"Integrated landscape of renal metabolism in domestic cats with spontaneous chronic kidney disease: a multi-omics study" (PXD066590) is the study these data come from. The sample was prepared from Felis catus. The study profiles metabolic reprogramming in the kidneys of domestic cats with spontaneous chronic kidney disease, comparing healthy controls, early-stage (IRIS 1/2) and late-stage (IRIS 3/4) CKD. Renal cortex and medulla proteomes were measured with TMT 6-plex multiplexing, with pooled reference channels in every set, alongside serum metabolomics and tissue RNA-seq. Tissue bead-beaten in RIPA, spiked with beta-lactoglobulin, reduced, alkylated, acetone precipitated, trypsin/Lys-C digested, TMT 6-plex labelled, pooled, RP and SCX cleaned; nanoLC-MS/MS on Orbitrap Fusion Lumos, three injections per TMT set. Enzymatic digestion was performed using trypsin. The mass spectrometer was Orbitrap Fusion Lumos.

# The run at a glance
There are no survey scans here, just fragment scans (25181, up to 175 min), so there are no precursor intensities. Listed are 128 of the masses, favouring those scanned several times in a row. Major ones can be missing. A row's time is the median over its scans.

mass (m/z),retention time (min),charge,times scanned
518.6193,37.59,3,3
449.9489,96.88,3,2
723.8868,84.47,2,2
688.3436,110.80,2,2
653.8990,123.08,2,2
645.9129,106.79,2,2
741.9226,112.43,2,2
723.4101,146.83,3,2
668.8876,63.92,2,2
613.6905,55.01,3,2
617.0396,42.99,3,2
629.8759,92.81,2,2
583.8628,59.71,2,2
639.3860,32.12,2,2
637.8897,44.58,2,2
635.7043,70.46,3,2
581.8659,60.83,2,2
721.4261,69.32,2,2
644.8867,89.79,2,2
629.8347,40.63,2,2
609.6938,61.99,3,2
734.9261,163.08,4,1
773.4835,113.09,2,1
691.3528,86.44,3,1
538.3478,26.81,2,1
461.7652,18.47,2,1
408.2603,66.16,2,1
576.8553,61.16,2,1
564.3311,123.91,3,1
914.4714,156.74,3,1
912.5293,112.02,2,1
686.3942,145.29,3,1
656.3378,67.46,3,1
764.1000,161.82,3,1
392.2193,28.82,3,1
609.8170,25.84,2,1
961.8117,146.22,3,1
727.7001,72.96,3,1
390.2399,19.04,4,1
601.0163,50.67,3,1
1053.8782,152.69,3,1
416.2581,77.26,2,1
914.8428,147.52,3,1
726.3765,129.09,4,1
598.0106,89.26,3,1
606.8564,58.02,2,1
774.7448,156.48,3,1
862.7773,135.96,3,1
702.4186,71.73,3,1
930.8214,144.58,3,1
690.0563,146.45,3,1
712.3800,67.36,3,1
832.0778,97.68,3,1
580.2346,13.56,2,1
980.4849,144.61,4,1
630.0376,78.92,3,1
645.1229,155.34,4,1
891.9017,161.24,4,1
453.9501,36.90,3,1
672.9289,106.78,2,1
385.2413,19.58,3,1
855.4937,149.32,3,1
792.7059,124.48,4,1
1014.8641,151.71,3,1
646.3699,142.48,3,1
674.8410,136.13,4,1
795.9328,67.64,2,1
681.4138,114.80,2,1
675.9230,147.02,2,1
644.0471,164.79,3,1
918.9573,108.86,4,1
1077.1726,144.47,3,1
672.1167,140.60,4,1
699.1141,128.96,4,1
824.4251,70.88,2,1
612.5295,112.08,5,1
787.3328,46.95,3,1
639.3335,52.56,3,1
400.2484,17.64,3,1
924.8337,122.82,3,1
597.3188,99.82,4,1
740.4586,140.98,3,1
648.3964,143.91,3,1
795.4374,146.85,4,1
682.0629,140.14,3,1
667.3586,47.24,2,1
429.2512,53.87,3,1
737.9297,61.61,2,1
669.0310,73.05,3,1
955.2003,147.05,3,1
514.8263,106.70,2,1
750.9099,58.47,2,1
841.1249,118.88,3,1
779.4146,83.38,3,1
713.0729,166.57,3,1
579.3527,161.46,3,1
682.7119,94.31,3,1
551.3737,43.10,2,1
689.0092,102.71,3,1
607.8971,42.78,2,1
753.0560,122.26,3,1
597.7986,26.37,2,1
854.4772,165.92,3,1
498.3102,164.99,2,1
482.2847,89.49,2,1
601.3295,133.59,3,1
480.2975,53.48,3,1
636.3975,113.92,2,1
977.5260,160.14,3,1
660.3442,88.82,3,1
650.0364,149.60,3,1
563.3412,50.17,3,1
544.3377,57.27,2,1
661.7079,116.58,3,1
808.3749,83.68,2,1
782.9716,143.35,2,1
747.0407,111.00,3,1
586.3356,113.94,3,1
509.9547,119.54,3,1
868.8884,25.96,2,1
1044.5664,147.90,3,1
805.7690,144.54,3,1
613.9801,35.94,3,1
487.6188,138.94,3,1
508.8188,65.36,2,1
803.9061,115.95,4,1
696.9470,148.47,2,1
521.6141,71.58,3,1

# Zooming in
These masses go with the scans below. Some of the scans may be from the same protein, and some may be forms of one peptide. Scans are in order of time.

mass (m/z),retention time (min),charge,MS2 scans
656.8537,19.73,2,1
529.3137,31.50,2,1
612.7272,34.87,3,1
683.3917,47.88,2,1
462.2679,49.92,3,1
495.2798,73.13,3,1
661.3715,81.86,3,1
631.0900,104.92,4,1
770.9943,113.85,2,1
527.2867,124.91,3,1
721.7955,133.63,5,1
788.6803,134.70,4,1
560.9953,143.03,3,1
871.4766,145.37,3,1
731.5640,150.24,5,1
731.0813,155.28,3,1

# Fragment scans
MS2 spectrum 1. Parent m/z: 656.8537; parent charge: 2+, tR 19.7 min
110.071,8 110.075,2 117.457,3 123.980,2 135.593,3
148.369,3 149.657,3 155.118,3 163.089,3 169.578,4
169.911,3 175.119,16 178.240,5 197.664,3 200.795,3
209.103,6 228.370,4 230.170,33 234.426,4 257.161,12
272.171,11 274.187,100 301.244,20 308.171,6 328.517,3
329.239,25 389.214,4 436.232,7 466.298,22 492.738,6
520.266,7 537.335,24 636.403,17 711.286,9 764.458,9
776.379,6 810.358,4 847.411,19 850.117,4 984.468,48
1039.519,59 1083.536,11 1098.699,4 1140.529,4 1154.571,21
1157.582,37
Call: (+229.16)-VHAVQC(+57.02)DVR (confident, 99%)
Protein: 2,4-dienoyl-CoA reductase 1 (NADK, A0ABI7YMC4)
Identified fragments: 175.119 is y1 +R, 274.187 is y2 +V, 389.214 is y3 +D, 776.379 is y6 +VQC(+57.02), 847.411 is y7 +A, 984.468 is y8 +H, 492.738 is y8(2+), 329.239 is b1 +(+229.16)-V, 466.298 is b2 +H, 537.335 is b3 +A, 636.403 is b4 +V, 764.458 is b5 +Q, 1039.519 is b7 +C(+57.02)D, 520.266 is b7(2+), 257.161 is y2-NH3, 301.244 is a1, 209.103 is internal HA, 308.171 is internal HAV, 436.232 is internal HAVQ, 110.071 is H immonium, 230.170 is intact tag

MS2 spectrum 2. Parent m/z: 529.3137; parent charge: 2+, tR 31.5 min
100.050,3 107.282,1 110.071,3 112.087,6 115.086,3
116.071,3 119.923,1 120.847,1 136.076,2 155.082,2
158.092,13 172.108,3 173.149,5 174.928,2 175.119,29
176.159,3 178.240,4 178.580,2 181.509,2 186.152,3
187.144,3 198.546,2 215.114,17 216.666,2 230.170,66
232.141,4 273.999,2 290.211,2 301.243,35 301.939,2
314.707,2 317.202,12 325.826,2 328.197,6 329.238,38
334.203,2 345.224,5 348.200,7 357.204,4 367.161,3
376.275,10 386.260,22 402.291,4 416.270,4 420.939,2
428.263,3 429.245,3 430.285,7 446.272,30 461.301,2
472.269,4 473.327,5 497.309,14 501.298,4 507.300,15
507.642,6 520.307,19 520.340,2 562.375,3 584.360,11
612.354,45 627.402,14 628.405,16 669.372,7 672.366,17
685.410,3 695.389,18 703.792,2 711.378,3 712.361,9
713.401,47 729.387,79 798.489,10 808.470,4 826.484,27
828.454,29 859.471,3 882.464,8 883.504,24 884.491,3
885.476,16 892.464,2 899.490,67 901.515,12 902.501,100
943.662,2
Call: (+229.16)-VAPSELGR (tentative, 50%)
Protein: Trinucleotide repeat containing adaptor 6B (TNRC6B, A0ABI8ACZ1), if the peptide is right
Identified fragments: 175.119 is y1 +R, 232.141 is y2 +G, 345.224 is y3 +L, 729.387 is y7, 329.238 is b1 +(+229.16)-V, 584.360 is b4 +APS, 713.401 is b5 +E, 826.484 is b6 +L, 883.504 is b7 +G, 158.092 is y1-NH3, 215.114 is y2-NH3, 328.197 is y3-NH3, 711.378 is y7-H2O, 712.361 is y7-NH3, 695.389 is b5-H2O, 808.470 is b6-H2O, 301.243 is a1, 685.410 is a5, 798.489 is a6, 520.307 is precursor-H2O(2+), 112.087 is R-NH3 immonium, 230.170 is intact tag

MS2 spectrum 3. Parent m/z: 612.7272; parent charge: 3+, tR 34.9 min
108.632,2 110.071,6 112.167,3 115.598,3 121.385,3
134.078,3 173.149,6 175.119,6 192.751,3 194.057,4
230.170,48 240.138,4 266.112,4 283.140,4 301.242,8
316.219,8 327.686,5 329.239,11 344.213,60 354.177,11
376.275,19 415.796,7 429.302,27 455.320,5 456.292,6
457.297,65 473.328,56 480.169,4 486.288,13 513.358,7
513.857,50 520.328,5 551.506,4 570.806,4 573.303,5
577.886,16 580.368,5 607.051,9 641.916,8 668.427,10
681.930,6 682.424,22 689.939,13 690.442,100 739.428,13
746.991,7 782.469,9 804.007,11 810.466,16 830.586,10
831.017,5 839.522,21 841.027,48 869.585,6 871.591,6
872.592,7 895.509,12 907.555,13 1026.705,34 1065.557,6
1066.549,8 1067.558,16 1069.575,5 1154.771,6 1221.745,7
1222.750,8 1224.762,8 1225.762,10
Call: (+229.16)-NIPQGAPVK(+229.16)PK(+229.16) (confident, 99%)
Protein: proton-translocating NAD(P)(+) transhydrogenase (NNT, A0ABI7ZK95)
Identified fragments: 376.275 is y1 +K(+229.16), 473.328 is y2 +P, 830.586 is y3 +K(+229.16), 415.796 is y3(2+), 1026.705 is y5 +PV, 513.857 is y5(2+), 1154.771 is y7 +GA, 577.886 is y7(2+), 641.916 is y8(2+) +Q, 690.442 is y9(2+) +P, 344.213 is b1 +(+229.16)-N, 457.297 is b2 +I, 739.428 is b5 +PQG, 810.466 is b6 +A, 682.424 is b9(2+) +PVK(+229.16), 455.320 is y2-H2O, 681.930 is y9-NH3(2+), 316.219 is a1, 429.302 is a2, 782.469 is a6, 607.051 is precursor-NH3(3+), 283.140 is internal PQG, 354.177 is internal PQGA, 230.170 is intact tag

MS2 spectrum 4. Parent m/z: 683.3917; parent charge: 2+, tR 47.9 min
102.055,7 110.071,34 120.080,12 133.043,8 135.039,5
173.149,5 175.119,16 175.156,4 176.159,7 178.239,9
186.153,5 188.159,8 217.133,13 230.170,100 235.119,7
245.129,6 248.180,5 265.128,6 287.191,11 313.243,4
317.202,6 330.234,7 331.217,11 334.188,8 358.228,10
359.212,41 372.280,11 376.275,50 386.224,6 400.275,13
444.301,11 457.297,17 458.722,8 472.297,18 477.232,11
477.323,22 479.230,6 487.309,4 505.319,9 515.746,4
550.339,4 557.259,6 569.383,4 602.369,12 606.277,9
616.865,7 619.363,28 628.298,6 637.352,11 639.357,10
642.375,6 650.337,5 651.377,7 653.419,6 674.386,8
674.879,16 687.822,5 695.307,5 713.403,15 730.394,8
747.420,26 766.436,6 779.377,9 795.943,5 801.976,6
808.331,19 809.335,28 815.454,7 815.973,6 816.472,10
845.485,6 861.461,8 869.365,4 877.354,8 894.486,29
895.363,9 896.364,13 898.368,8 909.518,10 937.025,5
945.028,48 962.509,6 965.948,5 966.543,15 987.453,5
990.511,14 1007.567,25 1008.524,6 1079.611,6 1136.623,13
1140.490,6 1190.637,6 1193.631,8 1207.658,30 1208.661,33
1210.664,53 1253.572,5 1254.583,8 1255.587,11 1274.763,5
Call: (+229.16)-EIFQNEK(+229.16) (confident, 99%)
Protein: proton-translocating NAD(P)(+) transhydrogenase (NNT, A0ABI7ZK95)
Identified fragments: 376.275 is y1 +K(+229.16), 505.319 is y2 +E, 894.486 is y5 +FQN, 1007.567 is y6 +I, 359.212 is b1 +(+229.16)-E, 472.297 is b2 +I, 619.363 is b3 +F, 747.420 is b4 +Q, 861.461 is b5 +N, 990.511 is b6 +E, 487.309 is y2-H2O, 730.394 is b4-NH3, 331.217 is a1, 444.301 is a2, 962.509 is a6, 674.386 is precursor-H2O(2+), 674.879 is precursor-NH3(2+), 102.055 is E immonium, 120.080 is F immonium, 230.170 is intact tag

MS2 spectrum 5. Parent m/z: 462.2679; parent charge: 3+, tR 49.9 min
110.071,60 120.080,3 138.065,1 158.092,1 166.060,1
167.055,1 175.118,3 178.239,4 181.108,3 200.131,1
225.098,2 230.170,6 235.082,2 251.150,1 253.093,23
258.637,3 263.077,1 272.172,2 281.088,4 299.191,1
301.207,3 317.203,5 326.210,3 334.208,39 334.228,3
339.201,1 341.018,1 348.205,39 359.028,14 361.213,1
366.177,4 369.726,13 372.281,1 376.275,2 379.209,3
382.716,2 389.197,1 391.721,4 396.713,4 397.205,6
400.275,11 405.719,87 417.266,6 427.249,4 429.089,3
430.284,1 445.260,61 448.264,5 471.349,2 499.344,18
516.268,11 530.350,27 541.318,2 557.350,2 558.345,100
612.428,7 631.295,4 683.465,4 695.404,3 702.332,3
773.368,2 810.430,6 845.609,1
Call: (+229.16)-AVVLAAN(+0.98)HFGR (fairly confident, 95%)
Protein: proton-translocating NAD(P)(+) transhydrogenase (NNT, A0ABI7ZK95)
Identified fragments: 175.118 is y1 +R, 379.209 is y3 +FG, 516.268 is y4 +H, 258.637 is y4(2+), 631.295 is y5 +N(+0.98), 702.332 is y6 +A, 773.368 is y7 +A, 301.207 is b1 +(+229.16)-A, 400.275 is b2 +V, 499.344 is b3 +V, 612.428 is b4 +L, 683.465 is b5 +A, 158.092 is y1-NH3, 372.281 is a2, 471.349 is a3, 110.071 is H immonium, 120.080 is F immonium, 230.170 is intact tag

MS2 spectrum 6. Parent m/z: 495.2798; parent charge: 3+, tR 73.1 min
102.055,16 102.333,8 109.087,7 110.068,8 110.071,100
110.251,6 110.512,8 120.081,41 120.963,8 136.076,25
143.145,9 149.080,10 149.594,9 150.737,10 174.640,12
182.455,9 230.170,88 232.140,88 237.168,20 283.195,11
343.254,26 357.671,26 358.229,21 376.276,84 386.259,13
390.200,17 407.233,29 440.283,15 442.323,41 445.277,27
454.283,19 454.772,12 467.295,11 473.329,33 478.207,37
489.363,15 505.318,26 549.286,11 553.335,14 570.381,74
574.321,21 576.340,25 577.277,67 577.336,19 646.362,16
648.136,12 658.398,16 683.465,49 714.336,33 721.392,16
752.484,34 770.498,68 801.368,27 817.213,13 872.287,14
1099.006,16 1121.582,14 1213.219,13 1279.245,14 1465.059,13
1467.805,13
Call: (+229.16)-IVQLSHVMDGR (confident, 99%)
Protein: Pleckstrin homology and RhoGEF domain containing G3 (PLEKHG3, A0ABI8A828)
Identified fragments: 232.140 is y2 +GR, 478.207 is y4 +MD, 577.277 is y5 +V, 714.336 is y6 +H, 357.671 is y6(2+), 801.368 is y7 +S, 343.254 is b1 +(+229.16)-I, 442.323 is b2 +V, 570.381 is b3 +Q, 683.465 is b4 +L, 770.498 is b5 +S, 454.283 is b6(2+) +H, 752.484 is b5-H2O, 445.277 is b6-H2O(2+), 646.362 is b10-H2O(2+), 110.071 is H immonium, 230.170 is intact tag

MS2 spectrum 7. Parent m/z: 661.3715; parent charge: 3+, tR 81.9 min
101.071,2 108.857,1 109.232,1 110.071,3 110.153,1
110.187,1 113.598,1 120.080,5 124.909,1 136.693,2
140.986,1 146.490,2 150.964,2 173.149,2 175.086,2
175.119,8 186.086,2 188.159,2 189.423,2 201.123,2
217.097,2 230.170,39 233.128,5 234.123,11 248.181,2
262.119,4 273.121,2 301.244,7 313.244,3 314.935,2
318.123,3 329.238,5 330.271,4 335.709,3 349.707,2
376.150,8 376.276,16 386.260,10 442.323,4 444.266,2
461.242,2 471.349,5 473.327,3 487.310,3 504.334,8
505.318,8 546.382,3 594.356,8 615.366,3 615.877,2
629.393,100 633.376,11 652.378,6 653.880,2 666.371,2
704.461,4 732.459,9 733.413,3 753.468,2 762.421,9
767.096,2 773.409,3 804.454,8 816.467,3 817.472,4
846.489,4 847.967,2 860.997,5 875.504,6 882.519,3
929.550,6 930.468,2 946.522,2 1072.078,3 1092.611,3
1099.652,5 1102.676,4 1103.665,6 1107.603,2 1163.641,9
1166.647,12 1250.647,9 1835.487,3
Call: NFLK(+229.16)PYDLEEQK(+229.16) (confident, 99%)
Protein: Sodium/potassium-transporting ATPase subunit beta-3 (FGF2, A0ABI7XL41)
Identified fragments: 376.276 is y1 +K(+229.16), 504.334 is y2 +Q, 633.376 is y3 +E, 762.421 is y4 +E, 875.504 is y5 +L, 1250.647 is y8 +PYD, 804.454 is y9(2+) +K(+229.16), 860.997 is y10(2+) +L, 262.119 is b2 +NF, 732.459 is b4 +LK(+229.16), 1107.603 is b7 +PYD, 487.310 is y2-NH3, 615.366 is y3-H2O, 234.123 is a2, 704.461 is a4, 376.150 is internal PYD, 101.071 is Q immonium, 120.080 is F immonium, 230.170 is intact tag

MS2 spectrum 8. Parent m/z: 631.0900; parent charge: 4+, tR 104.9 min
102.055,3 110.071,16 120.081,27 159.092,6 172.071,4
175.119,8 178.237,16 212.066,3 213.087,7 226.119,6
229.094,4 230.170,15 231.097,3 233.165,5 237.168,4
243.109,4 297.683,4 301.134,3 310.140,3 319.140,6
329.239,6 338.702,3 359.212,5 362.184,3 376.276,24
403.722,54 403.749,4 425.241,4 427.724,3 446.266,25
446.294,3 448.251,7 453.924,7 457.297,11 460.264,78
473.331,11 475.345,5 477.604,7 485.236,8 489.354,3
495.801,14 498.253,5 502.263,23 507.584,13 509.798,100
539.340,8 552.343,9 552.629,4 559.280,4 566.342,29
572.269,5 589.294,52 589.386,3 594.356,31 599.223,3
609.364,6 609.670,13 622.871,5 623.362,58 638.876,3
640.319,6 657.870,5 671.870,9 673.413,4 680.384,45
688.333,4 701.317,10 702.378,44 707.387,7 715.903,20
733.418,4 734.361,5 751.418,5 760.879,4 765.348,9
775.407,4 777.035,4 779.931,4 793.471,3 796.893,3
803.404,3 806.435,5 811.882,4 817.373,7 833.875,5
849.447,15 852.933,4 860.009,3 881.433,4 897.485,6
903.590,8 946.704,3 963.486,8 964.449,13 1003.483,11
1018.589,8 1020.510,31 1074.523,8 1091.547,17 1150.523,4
Call: (+229.16)-VAGHPDIVINNAAGNFISPTER (confident, 99%)
Protein: 2,4-dienoyl-CoA reductase 1 (NADK, A0ABI7YMC4)
Identified fragments: 175.119 is y1 +R, 502.263 is y4 +PTE, 589.294 is y5 +S, 702.378 is y6 +I, 849.447 is y7 +F, 963.486 is y8 +N, 1020.510 is y9 +G, 1091.547 is y10 +A, 329.239 is b1 +(+229.16)-V, 457.297 is b3 +AG, 594.356 is b4 +H, 297.683 is b4(2+), 806.435 is b6 +PD, 403.722 is b6(2+), 460.264 is b7(2+) +I, 1018.589 is b8 +V, 509.798 is b8(2+), 566.342 is b9(2+) +I, 623.362 is b10(2+) +N, 680.384 is b11(2+) +N, 715.903 is b12(2+) +A, 751.418 is b13(2+) +A, 779.931 is b14(2+) +G, 485.236 is y4-NH3, 572.269 is y5-NH3, 1003.483 is y9-NH3, 1074.523 is y10-NH3, 671.870 is b11-NH3(2+), 707.387 is b12-NH3(2+), 172.071 is internal GN, 213.087 is internal PD, 229.094 is internal NN, 231.097 is internal TE, 243.109 is internal AGN, 319.140 is internal GNF, 425.241 is internal PDIV, 102.055 is E immonium, 110.071 is H immonium, 120.081 is F immonium, 230.170 is intact tag

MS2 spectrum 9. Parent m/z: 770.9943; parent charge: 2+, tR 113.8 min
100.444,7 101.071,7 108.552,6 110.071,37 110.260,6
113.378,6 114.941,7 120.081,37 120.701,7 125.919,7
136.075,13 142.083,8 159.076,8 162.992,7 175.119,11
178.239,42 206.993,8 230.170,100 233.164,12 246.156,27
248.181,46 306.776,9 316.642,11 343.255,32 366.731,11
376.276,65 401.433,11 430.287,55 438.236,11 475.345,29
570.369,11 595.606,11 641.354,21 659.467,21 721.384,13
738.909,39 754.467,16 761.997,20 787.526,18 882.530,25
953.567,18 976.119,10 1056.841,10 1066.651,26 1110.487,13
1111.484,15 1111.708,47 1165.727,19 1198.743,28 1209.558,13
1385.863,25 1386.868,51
Call: (+229.16)-LSPAGVQALVK(+229.16) (confident, 99%)
Protein: proton-translocating NAD(P)(+) transhydrogenase (NNT, A0ABI7ZK95)
Identified fragments: 376.276 is y1 +K(+229.16), 475.345 is y2 +V, 659.467 is y4 +AL, 787.526 is y5 +Q, 1111.708 is y9, 1198.743 is y10 +S, 343.255 is b1 +(+229.16)-L, 430.287 is b2 +S, 754.467 is b6, 882.530 is b7 +Q, 953.567 is b8 +A, 1066.651 is b9 +L, 1165.727 is b10 +V, 761.997 is precursor-H2O(2+), 101.071 is Q immonium, 230.170 is intact tag

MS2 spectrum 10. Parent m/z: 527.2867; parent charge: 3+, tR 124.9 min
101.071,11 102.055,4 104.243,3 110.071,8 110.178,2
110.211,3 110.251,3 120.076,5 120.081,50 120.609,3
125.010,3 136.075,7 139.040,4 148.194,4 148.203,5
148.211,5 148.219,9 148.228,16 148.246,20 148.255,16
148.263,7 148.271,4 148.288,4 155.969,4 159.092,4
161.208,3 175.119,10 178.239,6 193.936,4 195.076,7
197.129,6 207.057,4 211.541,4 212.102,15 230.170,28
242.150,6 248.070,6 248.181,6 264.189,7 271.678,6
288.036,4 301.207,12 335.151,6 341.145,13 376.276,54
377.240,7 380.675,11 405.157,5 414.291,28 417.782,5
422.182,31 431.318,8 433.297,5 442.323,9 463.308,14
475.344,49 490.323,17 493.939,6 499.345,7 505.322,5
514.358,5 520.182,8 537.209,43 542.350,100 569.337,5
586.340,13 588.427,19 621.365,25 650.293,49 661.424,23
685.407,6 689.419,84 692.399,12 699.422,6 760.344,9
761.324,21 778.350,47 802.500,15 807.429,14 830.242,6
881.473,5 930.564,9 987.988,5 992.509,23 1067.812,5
Call: (+229.16)-ALQFLQIDSC(+57.02)R (confident, 99%)
Protein: L-fuconate dehydratase (ENOSF1, A0ABI7WES6)
Identified fragments: 175.119 is y1 +R, 335.151 is y2 +C(+57.02), 422.182 is y3 +S, 537.209 is y4 +D, 650.293 is y5 +I, 778.350 is y6 +Q, 301.207 is b1 +(+229.16)-A, 414.291 is b2 +L, 542.350 is b3 +Q, 689.419 is b4 +F, 802.500 is b5 +L, 930.564 is b6 +Q, 405.157 is y3-NH3, 520.182 is y4-NH3, 760.344 is y6-H2O, 761.324 is y6-NH3, 380.675 is y6-H2O(2+), 514.358 is a3, 661.424 is a4, 242.150 is internal LQ, 248.070 is internal SC(+57.02), 101.071 is Q immonium, 120.081 is F immonium, 230.170 is intact tag

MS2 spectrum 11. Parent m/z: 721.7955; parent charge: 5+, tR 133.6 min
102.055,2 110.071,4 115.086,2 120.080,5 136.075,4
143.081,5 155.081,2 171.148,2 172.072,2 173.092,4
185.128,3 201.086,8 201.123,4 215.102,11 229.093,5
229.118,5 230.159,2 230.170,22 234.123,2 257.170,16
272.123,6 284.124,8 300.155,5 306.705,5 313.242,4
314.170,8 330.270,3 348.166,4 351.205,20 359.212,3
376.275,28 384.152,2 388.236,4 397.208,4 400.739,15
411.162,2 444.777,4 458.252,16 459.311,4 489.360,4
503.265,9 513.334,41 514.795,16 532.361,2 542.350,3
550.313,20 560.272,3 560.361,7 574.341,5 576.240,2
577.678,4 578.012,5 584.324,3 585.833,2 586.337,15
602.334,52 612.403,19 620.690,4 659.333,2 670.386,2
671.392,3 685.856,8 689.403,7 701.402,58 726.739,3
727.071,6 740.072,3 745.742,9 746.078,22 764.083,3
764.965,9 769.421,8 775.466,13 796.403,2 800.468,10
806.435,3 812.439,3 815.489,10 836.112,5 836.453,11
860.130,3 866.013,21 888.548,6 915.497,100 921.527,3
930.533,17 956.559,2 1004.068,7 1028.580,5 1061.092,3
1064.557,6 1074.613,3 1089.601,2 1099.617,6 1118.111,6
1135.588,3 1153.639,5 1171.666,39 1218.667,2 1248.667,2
Call: (+229.16)-EGSVVVDLAAEAGGNFETTK(+229.16)PGELYVHK(+229.16) (confident, 99%)
Protein: proton-translocating NAD(P)(+) transhydrogenase (NNT, A0ABI7ZK95)
Identified fragments: 376.275 is y1 +K(+229.16), 513.334 is y2 +H, 257.170 is y2(2+), 612.403 is y3 +V, 306.705 is y3(2+), 775.466 is y4 +Y, 388.236 is y4(2+), 888.548 is y5 +L, 444.777 is y5(2+), 1074.613 is y7 +GE, 1171.666 is y8 +P, 586.337 is y8(2+), 764.965 is y9(2+) +K(+229.16), 815.489 is y10(2+) +T, 866.013 is y11(2+) +T, 577.678 is y11(3+), 930.533 is y12(2+) +E, 620.690 is y12(3+), 1004.068 is y13(2+) +F, 1061.092 is y14(2+) +N, 1089.601 is y15(2+) +G, 726.739 is y15(3+), 1118.111 is y16(2+) +G, 745.742 is y16(3+), 1153.639 is y17(2+) +A, 769.421 is y17(3+), 812.439 is y18(3+) +E, 836.112 is y19(3+) +A, 359.212 is b1 +(+229.16)-E, 503.265 is b3 +GS, 602.334 is b4 +V, 701.402 is b5 +V, 800.468 is b6 +V, 915.497 is b7 +D, 1028.580 is b8 +L, 1099.617 is b9 +A, 921.527 is y12-H2O(2+), 584.324 is b4-H2O, 574.341 is a4, 115.086 is internal AA-CO, 143.081 is internal AA, 155.081 is internal PG, 172.072 is internal GN, 173.092 is internal AE-CO, 185.128 is internal LA, 201.086 is internal AE, 201.123 is internal DL-CO, 215.102 is internal VD, 229.093 is internal GGN, 229.118 is internal DL, 272.123 is internal AAE, 284.124 is internal PGE, 300.155 is internal DLA, 314.170 is internal VVD, 397.208 is internal PGEL, 459.311 is internal TK(+229.16), 542.350 is internal TTK(+229.16)-H2O, 560.272 is internal PGELY, 560.361 is internal TTK(+229.16), 689.403 is internal ETTK(+229.16), 102.055 is E immonium, 110.071 is H immonium, 120.080 is F immonium, 136.075 is Y immonium, 230.170 is intact tag, 578.012 is y11(3+) M+1, 727.071 is y15(3+) M+1, 746.078 is y16(3+) M+1, 836.453 is y19(3+) M+1

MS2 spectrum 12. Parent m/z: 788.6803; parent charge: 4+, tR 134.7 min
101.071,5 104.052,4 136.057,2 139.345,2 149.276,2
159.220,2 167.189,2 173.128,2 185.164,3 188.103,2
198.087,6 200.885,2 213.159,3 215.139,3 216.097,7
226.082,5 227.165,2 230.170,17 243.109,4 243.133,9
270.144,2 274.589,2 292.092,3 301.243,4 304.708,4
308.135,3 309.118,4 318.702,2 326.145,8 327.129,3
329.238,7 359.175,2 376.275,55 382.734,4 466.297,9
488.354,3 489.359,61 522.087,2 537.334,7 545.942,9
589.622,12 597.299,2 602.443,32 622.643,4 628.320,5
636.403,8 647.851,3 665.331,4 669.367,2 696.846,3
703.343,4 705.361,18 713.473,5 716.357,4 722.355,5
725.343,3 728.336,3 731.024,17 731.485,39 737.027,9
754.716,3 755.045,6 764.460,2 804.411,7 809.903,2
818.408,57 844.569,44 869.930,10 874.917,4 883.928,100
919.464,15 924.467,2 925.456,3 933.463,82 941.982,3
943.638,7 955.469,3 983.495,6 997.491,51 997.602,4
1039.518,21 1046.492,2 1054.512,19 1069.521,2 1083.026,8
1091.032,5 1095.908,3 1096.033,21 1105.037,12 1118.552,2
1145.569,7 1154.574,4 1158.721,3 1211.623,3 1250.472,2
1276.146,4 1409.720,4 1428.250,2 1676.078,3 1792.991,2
Relative to scan 1, this peptide measures about 1839.00 Da heavier. Shared peaks include scan 1's b1, b2, b3, b4, b5 and b7.
Call: (+229.16)-VHAVQC(+57.02)DVRDPEMVQNTVLELIK(+229.16) (confident, 99%)
Protein: 2,4-dienoyl-CoA reductase 1 (NADK, A0ABI7YMC4)
Identified fragments: 376.275 is y1 +K(+229.16), 489.359 is y2 +I, 602.443 is y3 +L, 731.485 is y4 +E, 844.569 is y5 +L, 943.638 is y6 +V, 1158.721 is y8 +NT, 329.238 is b1 +(+229.16)-V, 466.297 is b2 +H, 537.334 is b3 +A, 636.403 is b4 +V, 318.702 is b4(2+), 764.460 is b5 +Q, 382.734 is b5(2+), 1039.518 is b7 +C(+57.02)D, 647.851 is b9(2+) +VR, 1409.720 is b10 +D, 705.361 is b10(2+), 818.408 is b12(2+) +PE, 545.942 is b12(3+), 883.928 is b13(2+) +M, 589.622 is b13(3+), 933.463 is b14(2+) +V, 622.643 is b14(3+), 997.491 is b15(2+) +Q, 665.331 is b15(3+), 1054.512 is b16(2+) +N, 703.343 is b16(3+), 1105.037 is b17(2+) +T, 737.027 is b17(3+), 1154.574 is b18(2+) +V, 713.473 is y4-H2O, 696.846 is b10-NH3(2+), 874.917 is b13-H2O(2+), 1096.033 is b17-H2O(2+), 1145.569 is b18-H2O(2+), 301.243 is a1, 185.164 is internal VL-CO, 188.103 is internal NT-CO, 198.087 is internal NT-H2O, 213.159 is internal VL, 215.139 is internal LE-CO, 216.097 is internal NT, 243.109 is internal QN, 243.133 is internal LE, 359.175 is internal MVQ, 101.071 is Q immonium, 104.052 is M immonium, 230.170 is intact tag

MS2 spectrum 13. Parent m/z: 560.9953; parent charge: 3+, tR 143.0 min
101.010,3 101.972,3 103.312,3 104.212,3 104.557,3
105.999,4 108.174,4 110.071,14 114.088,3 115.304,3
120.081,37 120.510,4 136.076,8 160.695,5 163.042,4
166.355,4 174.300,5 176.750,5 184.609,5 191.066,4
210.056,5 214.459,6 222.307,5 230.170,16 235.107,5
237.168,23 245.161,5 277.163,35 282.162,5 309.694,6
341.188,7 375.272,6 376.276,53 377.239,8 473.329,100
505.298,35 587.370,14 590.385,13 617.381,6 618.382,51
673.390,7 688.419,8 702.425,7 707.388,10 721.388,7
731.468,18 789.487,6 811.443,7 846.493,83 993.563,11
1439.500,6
Call: (+229.16)-FQILDFTNPK(+229.16) (confident, 99%)
Protein: Large ribosomal subunit protein uL1m (MRPL1, A0ABI7ZLU2)
Identified fragments: 376.276 is y1 +K(+229.16), 473.329 is y2 +P, 237.168 is y2(2+), 587.370 is y3 +N, 688.419 is y4 +T, 377.239 is b1 +(+229.16)-F, 505.298 is b2 +Q, 618.382 is b3 +I, 731.468 is b4 +L, 846.493 is b5 +D, 993.563 is b6 +F, 590.385 is a3, 120.081 is F immonium, 230.170 is intact tag

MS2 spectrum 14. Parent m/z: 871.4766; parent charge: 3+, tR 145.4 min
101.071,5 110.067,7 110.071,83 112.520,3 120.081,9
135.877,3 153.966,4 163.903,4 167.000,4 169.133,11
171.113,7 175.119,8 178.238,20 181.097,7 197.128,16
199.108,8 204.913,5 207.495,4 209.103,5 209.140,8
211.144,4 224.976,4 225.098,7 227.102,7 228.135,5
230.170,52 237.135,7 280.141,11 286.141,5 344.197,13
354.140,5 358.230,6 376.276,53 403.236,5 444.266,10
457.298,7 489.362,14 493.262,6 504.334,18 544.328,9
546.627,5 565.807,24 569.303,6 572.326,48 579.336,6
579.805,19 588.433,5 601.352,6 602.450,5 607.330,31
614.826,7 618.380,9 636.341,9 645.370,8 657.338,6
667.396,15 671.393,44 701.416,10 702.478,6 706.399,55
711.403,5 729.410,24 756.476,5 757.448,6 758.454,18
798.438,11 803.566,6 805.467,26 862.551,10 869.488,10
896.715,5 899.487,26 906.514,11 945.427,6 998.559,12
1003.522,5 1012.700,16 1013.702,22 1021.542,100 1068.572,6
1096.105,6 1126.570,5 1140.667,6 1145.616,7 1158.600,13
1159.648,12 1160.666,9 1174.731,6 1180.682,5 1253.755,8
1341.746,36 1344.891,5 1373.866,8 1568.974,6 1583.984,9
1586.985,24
Call: (+229.16)-DVYVVTDHIPVFVTMYQK(+229.16) (confident, 99%)
Protein: PKD domain-containing protein (GPNMB, A0ABI7XZD3)
Identified fragments: 376.276 is y1 +K(+229.16), 504.334 is y2 +Q, 667.396 is y3 +Y, 798.438 is y4 +M, 899.487 is y5 +T, 998.559 is y6 +V, 1145.616 is y7 +F, 1341.746 is y9 +PV, 444.266 is b2 +(+229.16)-DV, 607.330 is b3 +Y, 706.399 is b4 +V, 805.467 is b5 +V, 906.514 is b6 +T, 1021.542 is b7 +D, 1158.600 is b8 +H, 579.805 is b8(2+), 636.341 is b9(2+) +I, 1003.522 is b7-H2O, 579.336 is a3, 169.133 is internal PV-CO, 197.128 is internal PV, 211.144 is internal IP, 344.197 is internal PVF, 354.140 is internal TDH, 101.071 is Q immonium, 110.071 is H immonium, 120.081 is F immonium, 230.170 is intact tag

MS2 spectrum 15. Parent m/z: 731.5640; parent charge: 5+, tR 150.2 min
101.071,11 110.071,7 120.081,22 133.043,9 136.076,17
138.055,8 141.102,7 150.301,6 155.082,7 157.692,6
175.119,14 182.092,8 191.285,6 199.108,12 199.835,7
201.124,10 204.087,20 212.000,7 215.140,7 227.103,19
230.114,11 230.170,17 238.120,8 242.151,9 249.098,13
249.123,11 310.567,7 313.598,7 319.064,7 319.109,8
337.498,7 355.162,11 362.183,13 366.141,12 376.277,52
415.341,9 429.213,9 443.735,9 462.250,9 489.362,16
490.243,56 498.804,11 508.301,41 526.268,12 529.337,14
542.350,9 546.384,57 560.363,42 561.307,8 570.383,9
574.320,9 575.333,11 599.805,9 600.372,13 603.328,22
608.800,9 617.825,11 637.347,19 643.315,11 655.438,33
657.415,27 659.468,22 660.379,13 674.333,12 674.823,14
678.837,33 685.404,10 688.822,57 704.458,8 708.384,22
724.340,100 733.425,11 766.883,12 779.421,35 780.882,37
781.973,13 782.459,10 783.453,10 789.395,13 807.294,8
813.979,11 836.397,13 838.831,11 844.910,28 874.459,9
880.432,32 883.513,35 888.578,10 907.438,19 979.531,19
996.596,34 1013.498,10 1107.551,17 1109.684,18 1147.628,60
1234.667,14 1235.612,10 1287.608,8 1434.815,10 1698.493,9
Call: (+229.16)-LDNLHSC(+57.02)FC(+57.02)ALQALIDSC(+57.02)ASPASLAAEPHVR at M+1 (confident, 99%)
Protein: Aspartyl aminopeptidase (DNPEP, A0ABI7XXC0)
Identified fragments: 175.119 is y1 +R, 508.301 is y4 +PHV, 637.347 is y5 +E, 708.384 is y6 +A, 779.421 is y7 +A, 979.531 is y9 +SL, 1147.628 is y11 +PA, 574.320 is y11(2+), 1234.667 is y12 +S, 617.825 is y12(2+), 685.404 is b4, 608.800 is b8(2+), 688.822 is b9(2+) +C(+57.02), 724.340 is b10(2+) +A, 780.882 is b11(2+) +L, 844.910 is b12(2+) +Q, 880.432 is b13(2+) +A, 526.268 is b7-H2O(2+), 599.805 is b8-H2O(2+), 836.397 is b12-NH3(2+), 657.415 is a4, 319.109 is internal SC(+57.02)A, 101.071 is Q immonium, 110.071 is H immonium, 120.081 is F immonium, 133.043 is C(cam) immonium, 230.170 is intact tag

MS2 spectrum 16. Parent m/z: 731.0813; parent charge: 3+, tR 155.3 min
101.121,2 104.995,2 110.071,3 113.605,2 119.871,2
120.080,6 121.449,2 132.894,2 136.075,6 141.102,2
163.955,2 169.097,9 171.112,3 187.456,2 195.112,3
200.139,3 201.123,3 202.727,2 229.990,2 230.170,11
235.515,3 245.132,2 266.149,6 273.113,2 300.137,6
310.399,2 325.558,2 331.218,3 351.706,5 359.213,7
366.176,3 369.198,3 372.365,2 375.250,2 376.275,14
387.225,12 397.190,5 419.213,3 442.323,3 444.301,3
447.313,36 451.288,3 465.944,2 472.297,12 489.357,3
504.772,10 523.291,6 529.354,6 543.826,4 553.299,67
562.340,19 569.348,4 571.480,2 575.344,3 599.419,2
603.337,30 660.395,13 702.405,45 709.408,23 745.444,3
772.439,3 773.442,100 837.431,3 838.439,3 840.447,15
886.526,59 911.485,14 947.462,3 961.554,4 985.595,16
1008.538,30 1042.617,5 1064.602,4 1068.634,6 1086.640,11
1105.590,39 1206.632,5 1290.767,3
Call: (+229.16)-ELMVALVTPPAMFDAK(+229.16) (confident, 99%)
Protein: Annexin (ANXA3, A0ABI7ZDA7)
Identified fragments: 376.275 is y1 +K(+229.16), 447.313 is y2 +A, 562.340 is y3 +D, 709.408 is y4 +F, 840.447 is y5 +M, 911.485 is y6 +A, 1008.538 is y7 +P, 504.772 is y7(2+), 1105.590 is y8 +P, 553.299 is y8(2+), 1206.632 is y9 +T, 359.213 is b1 +(+229.16)-E, 472.297 is b2 +L, 603.337 is b3 +M, 702.405 is b4 +V, 773.442 is b5 +A, 886.526 is b6 +L, 985.595 is b7 +V, 1086.640 is b8 +T, 1068.634 is b8-H2O, 331.218 is a1, 444.301 is a2, 575.344 is a3, 745.444 is a5, 141.102 is internal PA-CO, 169.097 is internal PA, 171.112 is internal VA, 195.112 is internal PP, 201.123 is internal VT, 245.132 is internal LM, 266.149 is internal PPA, 300.137 is internal PAM, 397.190 is internal PPAM, 120.080 is F immonium, 230.170 is intact tag

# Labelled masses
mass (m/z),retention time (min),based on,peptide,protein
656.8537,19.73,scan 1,(+229.16)-VHAVQC(+57.02)DVR,NADK
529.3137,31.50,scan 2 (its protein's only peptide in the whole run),(+229.16)-VAPSELGR (uncertain),"TNRC6B, if the peptide is right (rests on one peptide)"
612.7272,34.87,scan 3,(+229.16)-NIPQGAPVK(+229.16)PK(+229.16),NNT
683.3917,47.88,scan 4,(+229.16)-EIFQNEK(+229.16),NNT
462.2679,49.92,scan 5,(+229.16)-AVVLAAN(+0.98)HFGR,NNT
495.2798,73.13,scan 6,(+229.16)-IVQLSHVMDGR,PLEKHG3
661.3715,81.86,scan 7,NFLK(+229.16)PYDLEEQK(+229.16),FGF2
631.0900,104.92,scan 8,(+229.16)-VAGHPDIVINNAAGNFISPTER,NADK
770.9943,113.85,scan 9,(+229.16)-LSPAGVQALVK(+229.16),NNT
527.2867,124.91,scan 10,(+229.16)-ALQFLQIDSC(+57.02)R,ENOSF1
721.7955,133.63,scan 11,(+229.16)-EGSVVVDLAAEAGGNFETTK(+229.16)PGELYVHK(+229.16),NNT
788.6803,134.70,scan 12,(+229.16)-VHAVQC(+57.02)DVRDPEMVQNTVLELIK(+229.16),NADK
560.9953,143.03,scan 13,(+229.16)-FQILDFTNPK(+229.16),MRPL1
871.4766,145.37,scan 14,(+229.16)-DVYVVTDHIPVFVTMYQK(+229.16),GPNMB
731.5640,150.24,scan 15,(+229.16)-LDNLHSC(+57.02)FC(+57.02)ALQALIDSC(+57.02)ASPASLAAEPHVR at M+1,DNPEP
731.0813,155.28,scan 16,(+229.16)-ELMVALVTPPAMFDAK(+229.16),ANXA3

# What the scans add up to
- Scans 1, 8 and 12: 3 peptides of 2,4-dienoyl-CoA reductase 1 (NADK, A0ABI7YMC4). These scans cover residues 308-352 of its 532 residues.
- Scans 3, 4, 5, 9 and 11: 5 peptides of proton-translocating NAD(P)(+) transhydrogenase (NNT, A0ABI7ZK95). These scans cover residues 66-72, 76-86, 205-215, 341-368 and 445-455 of its 1088 residues.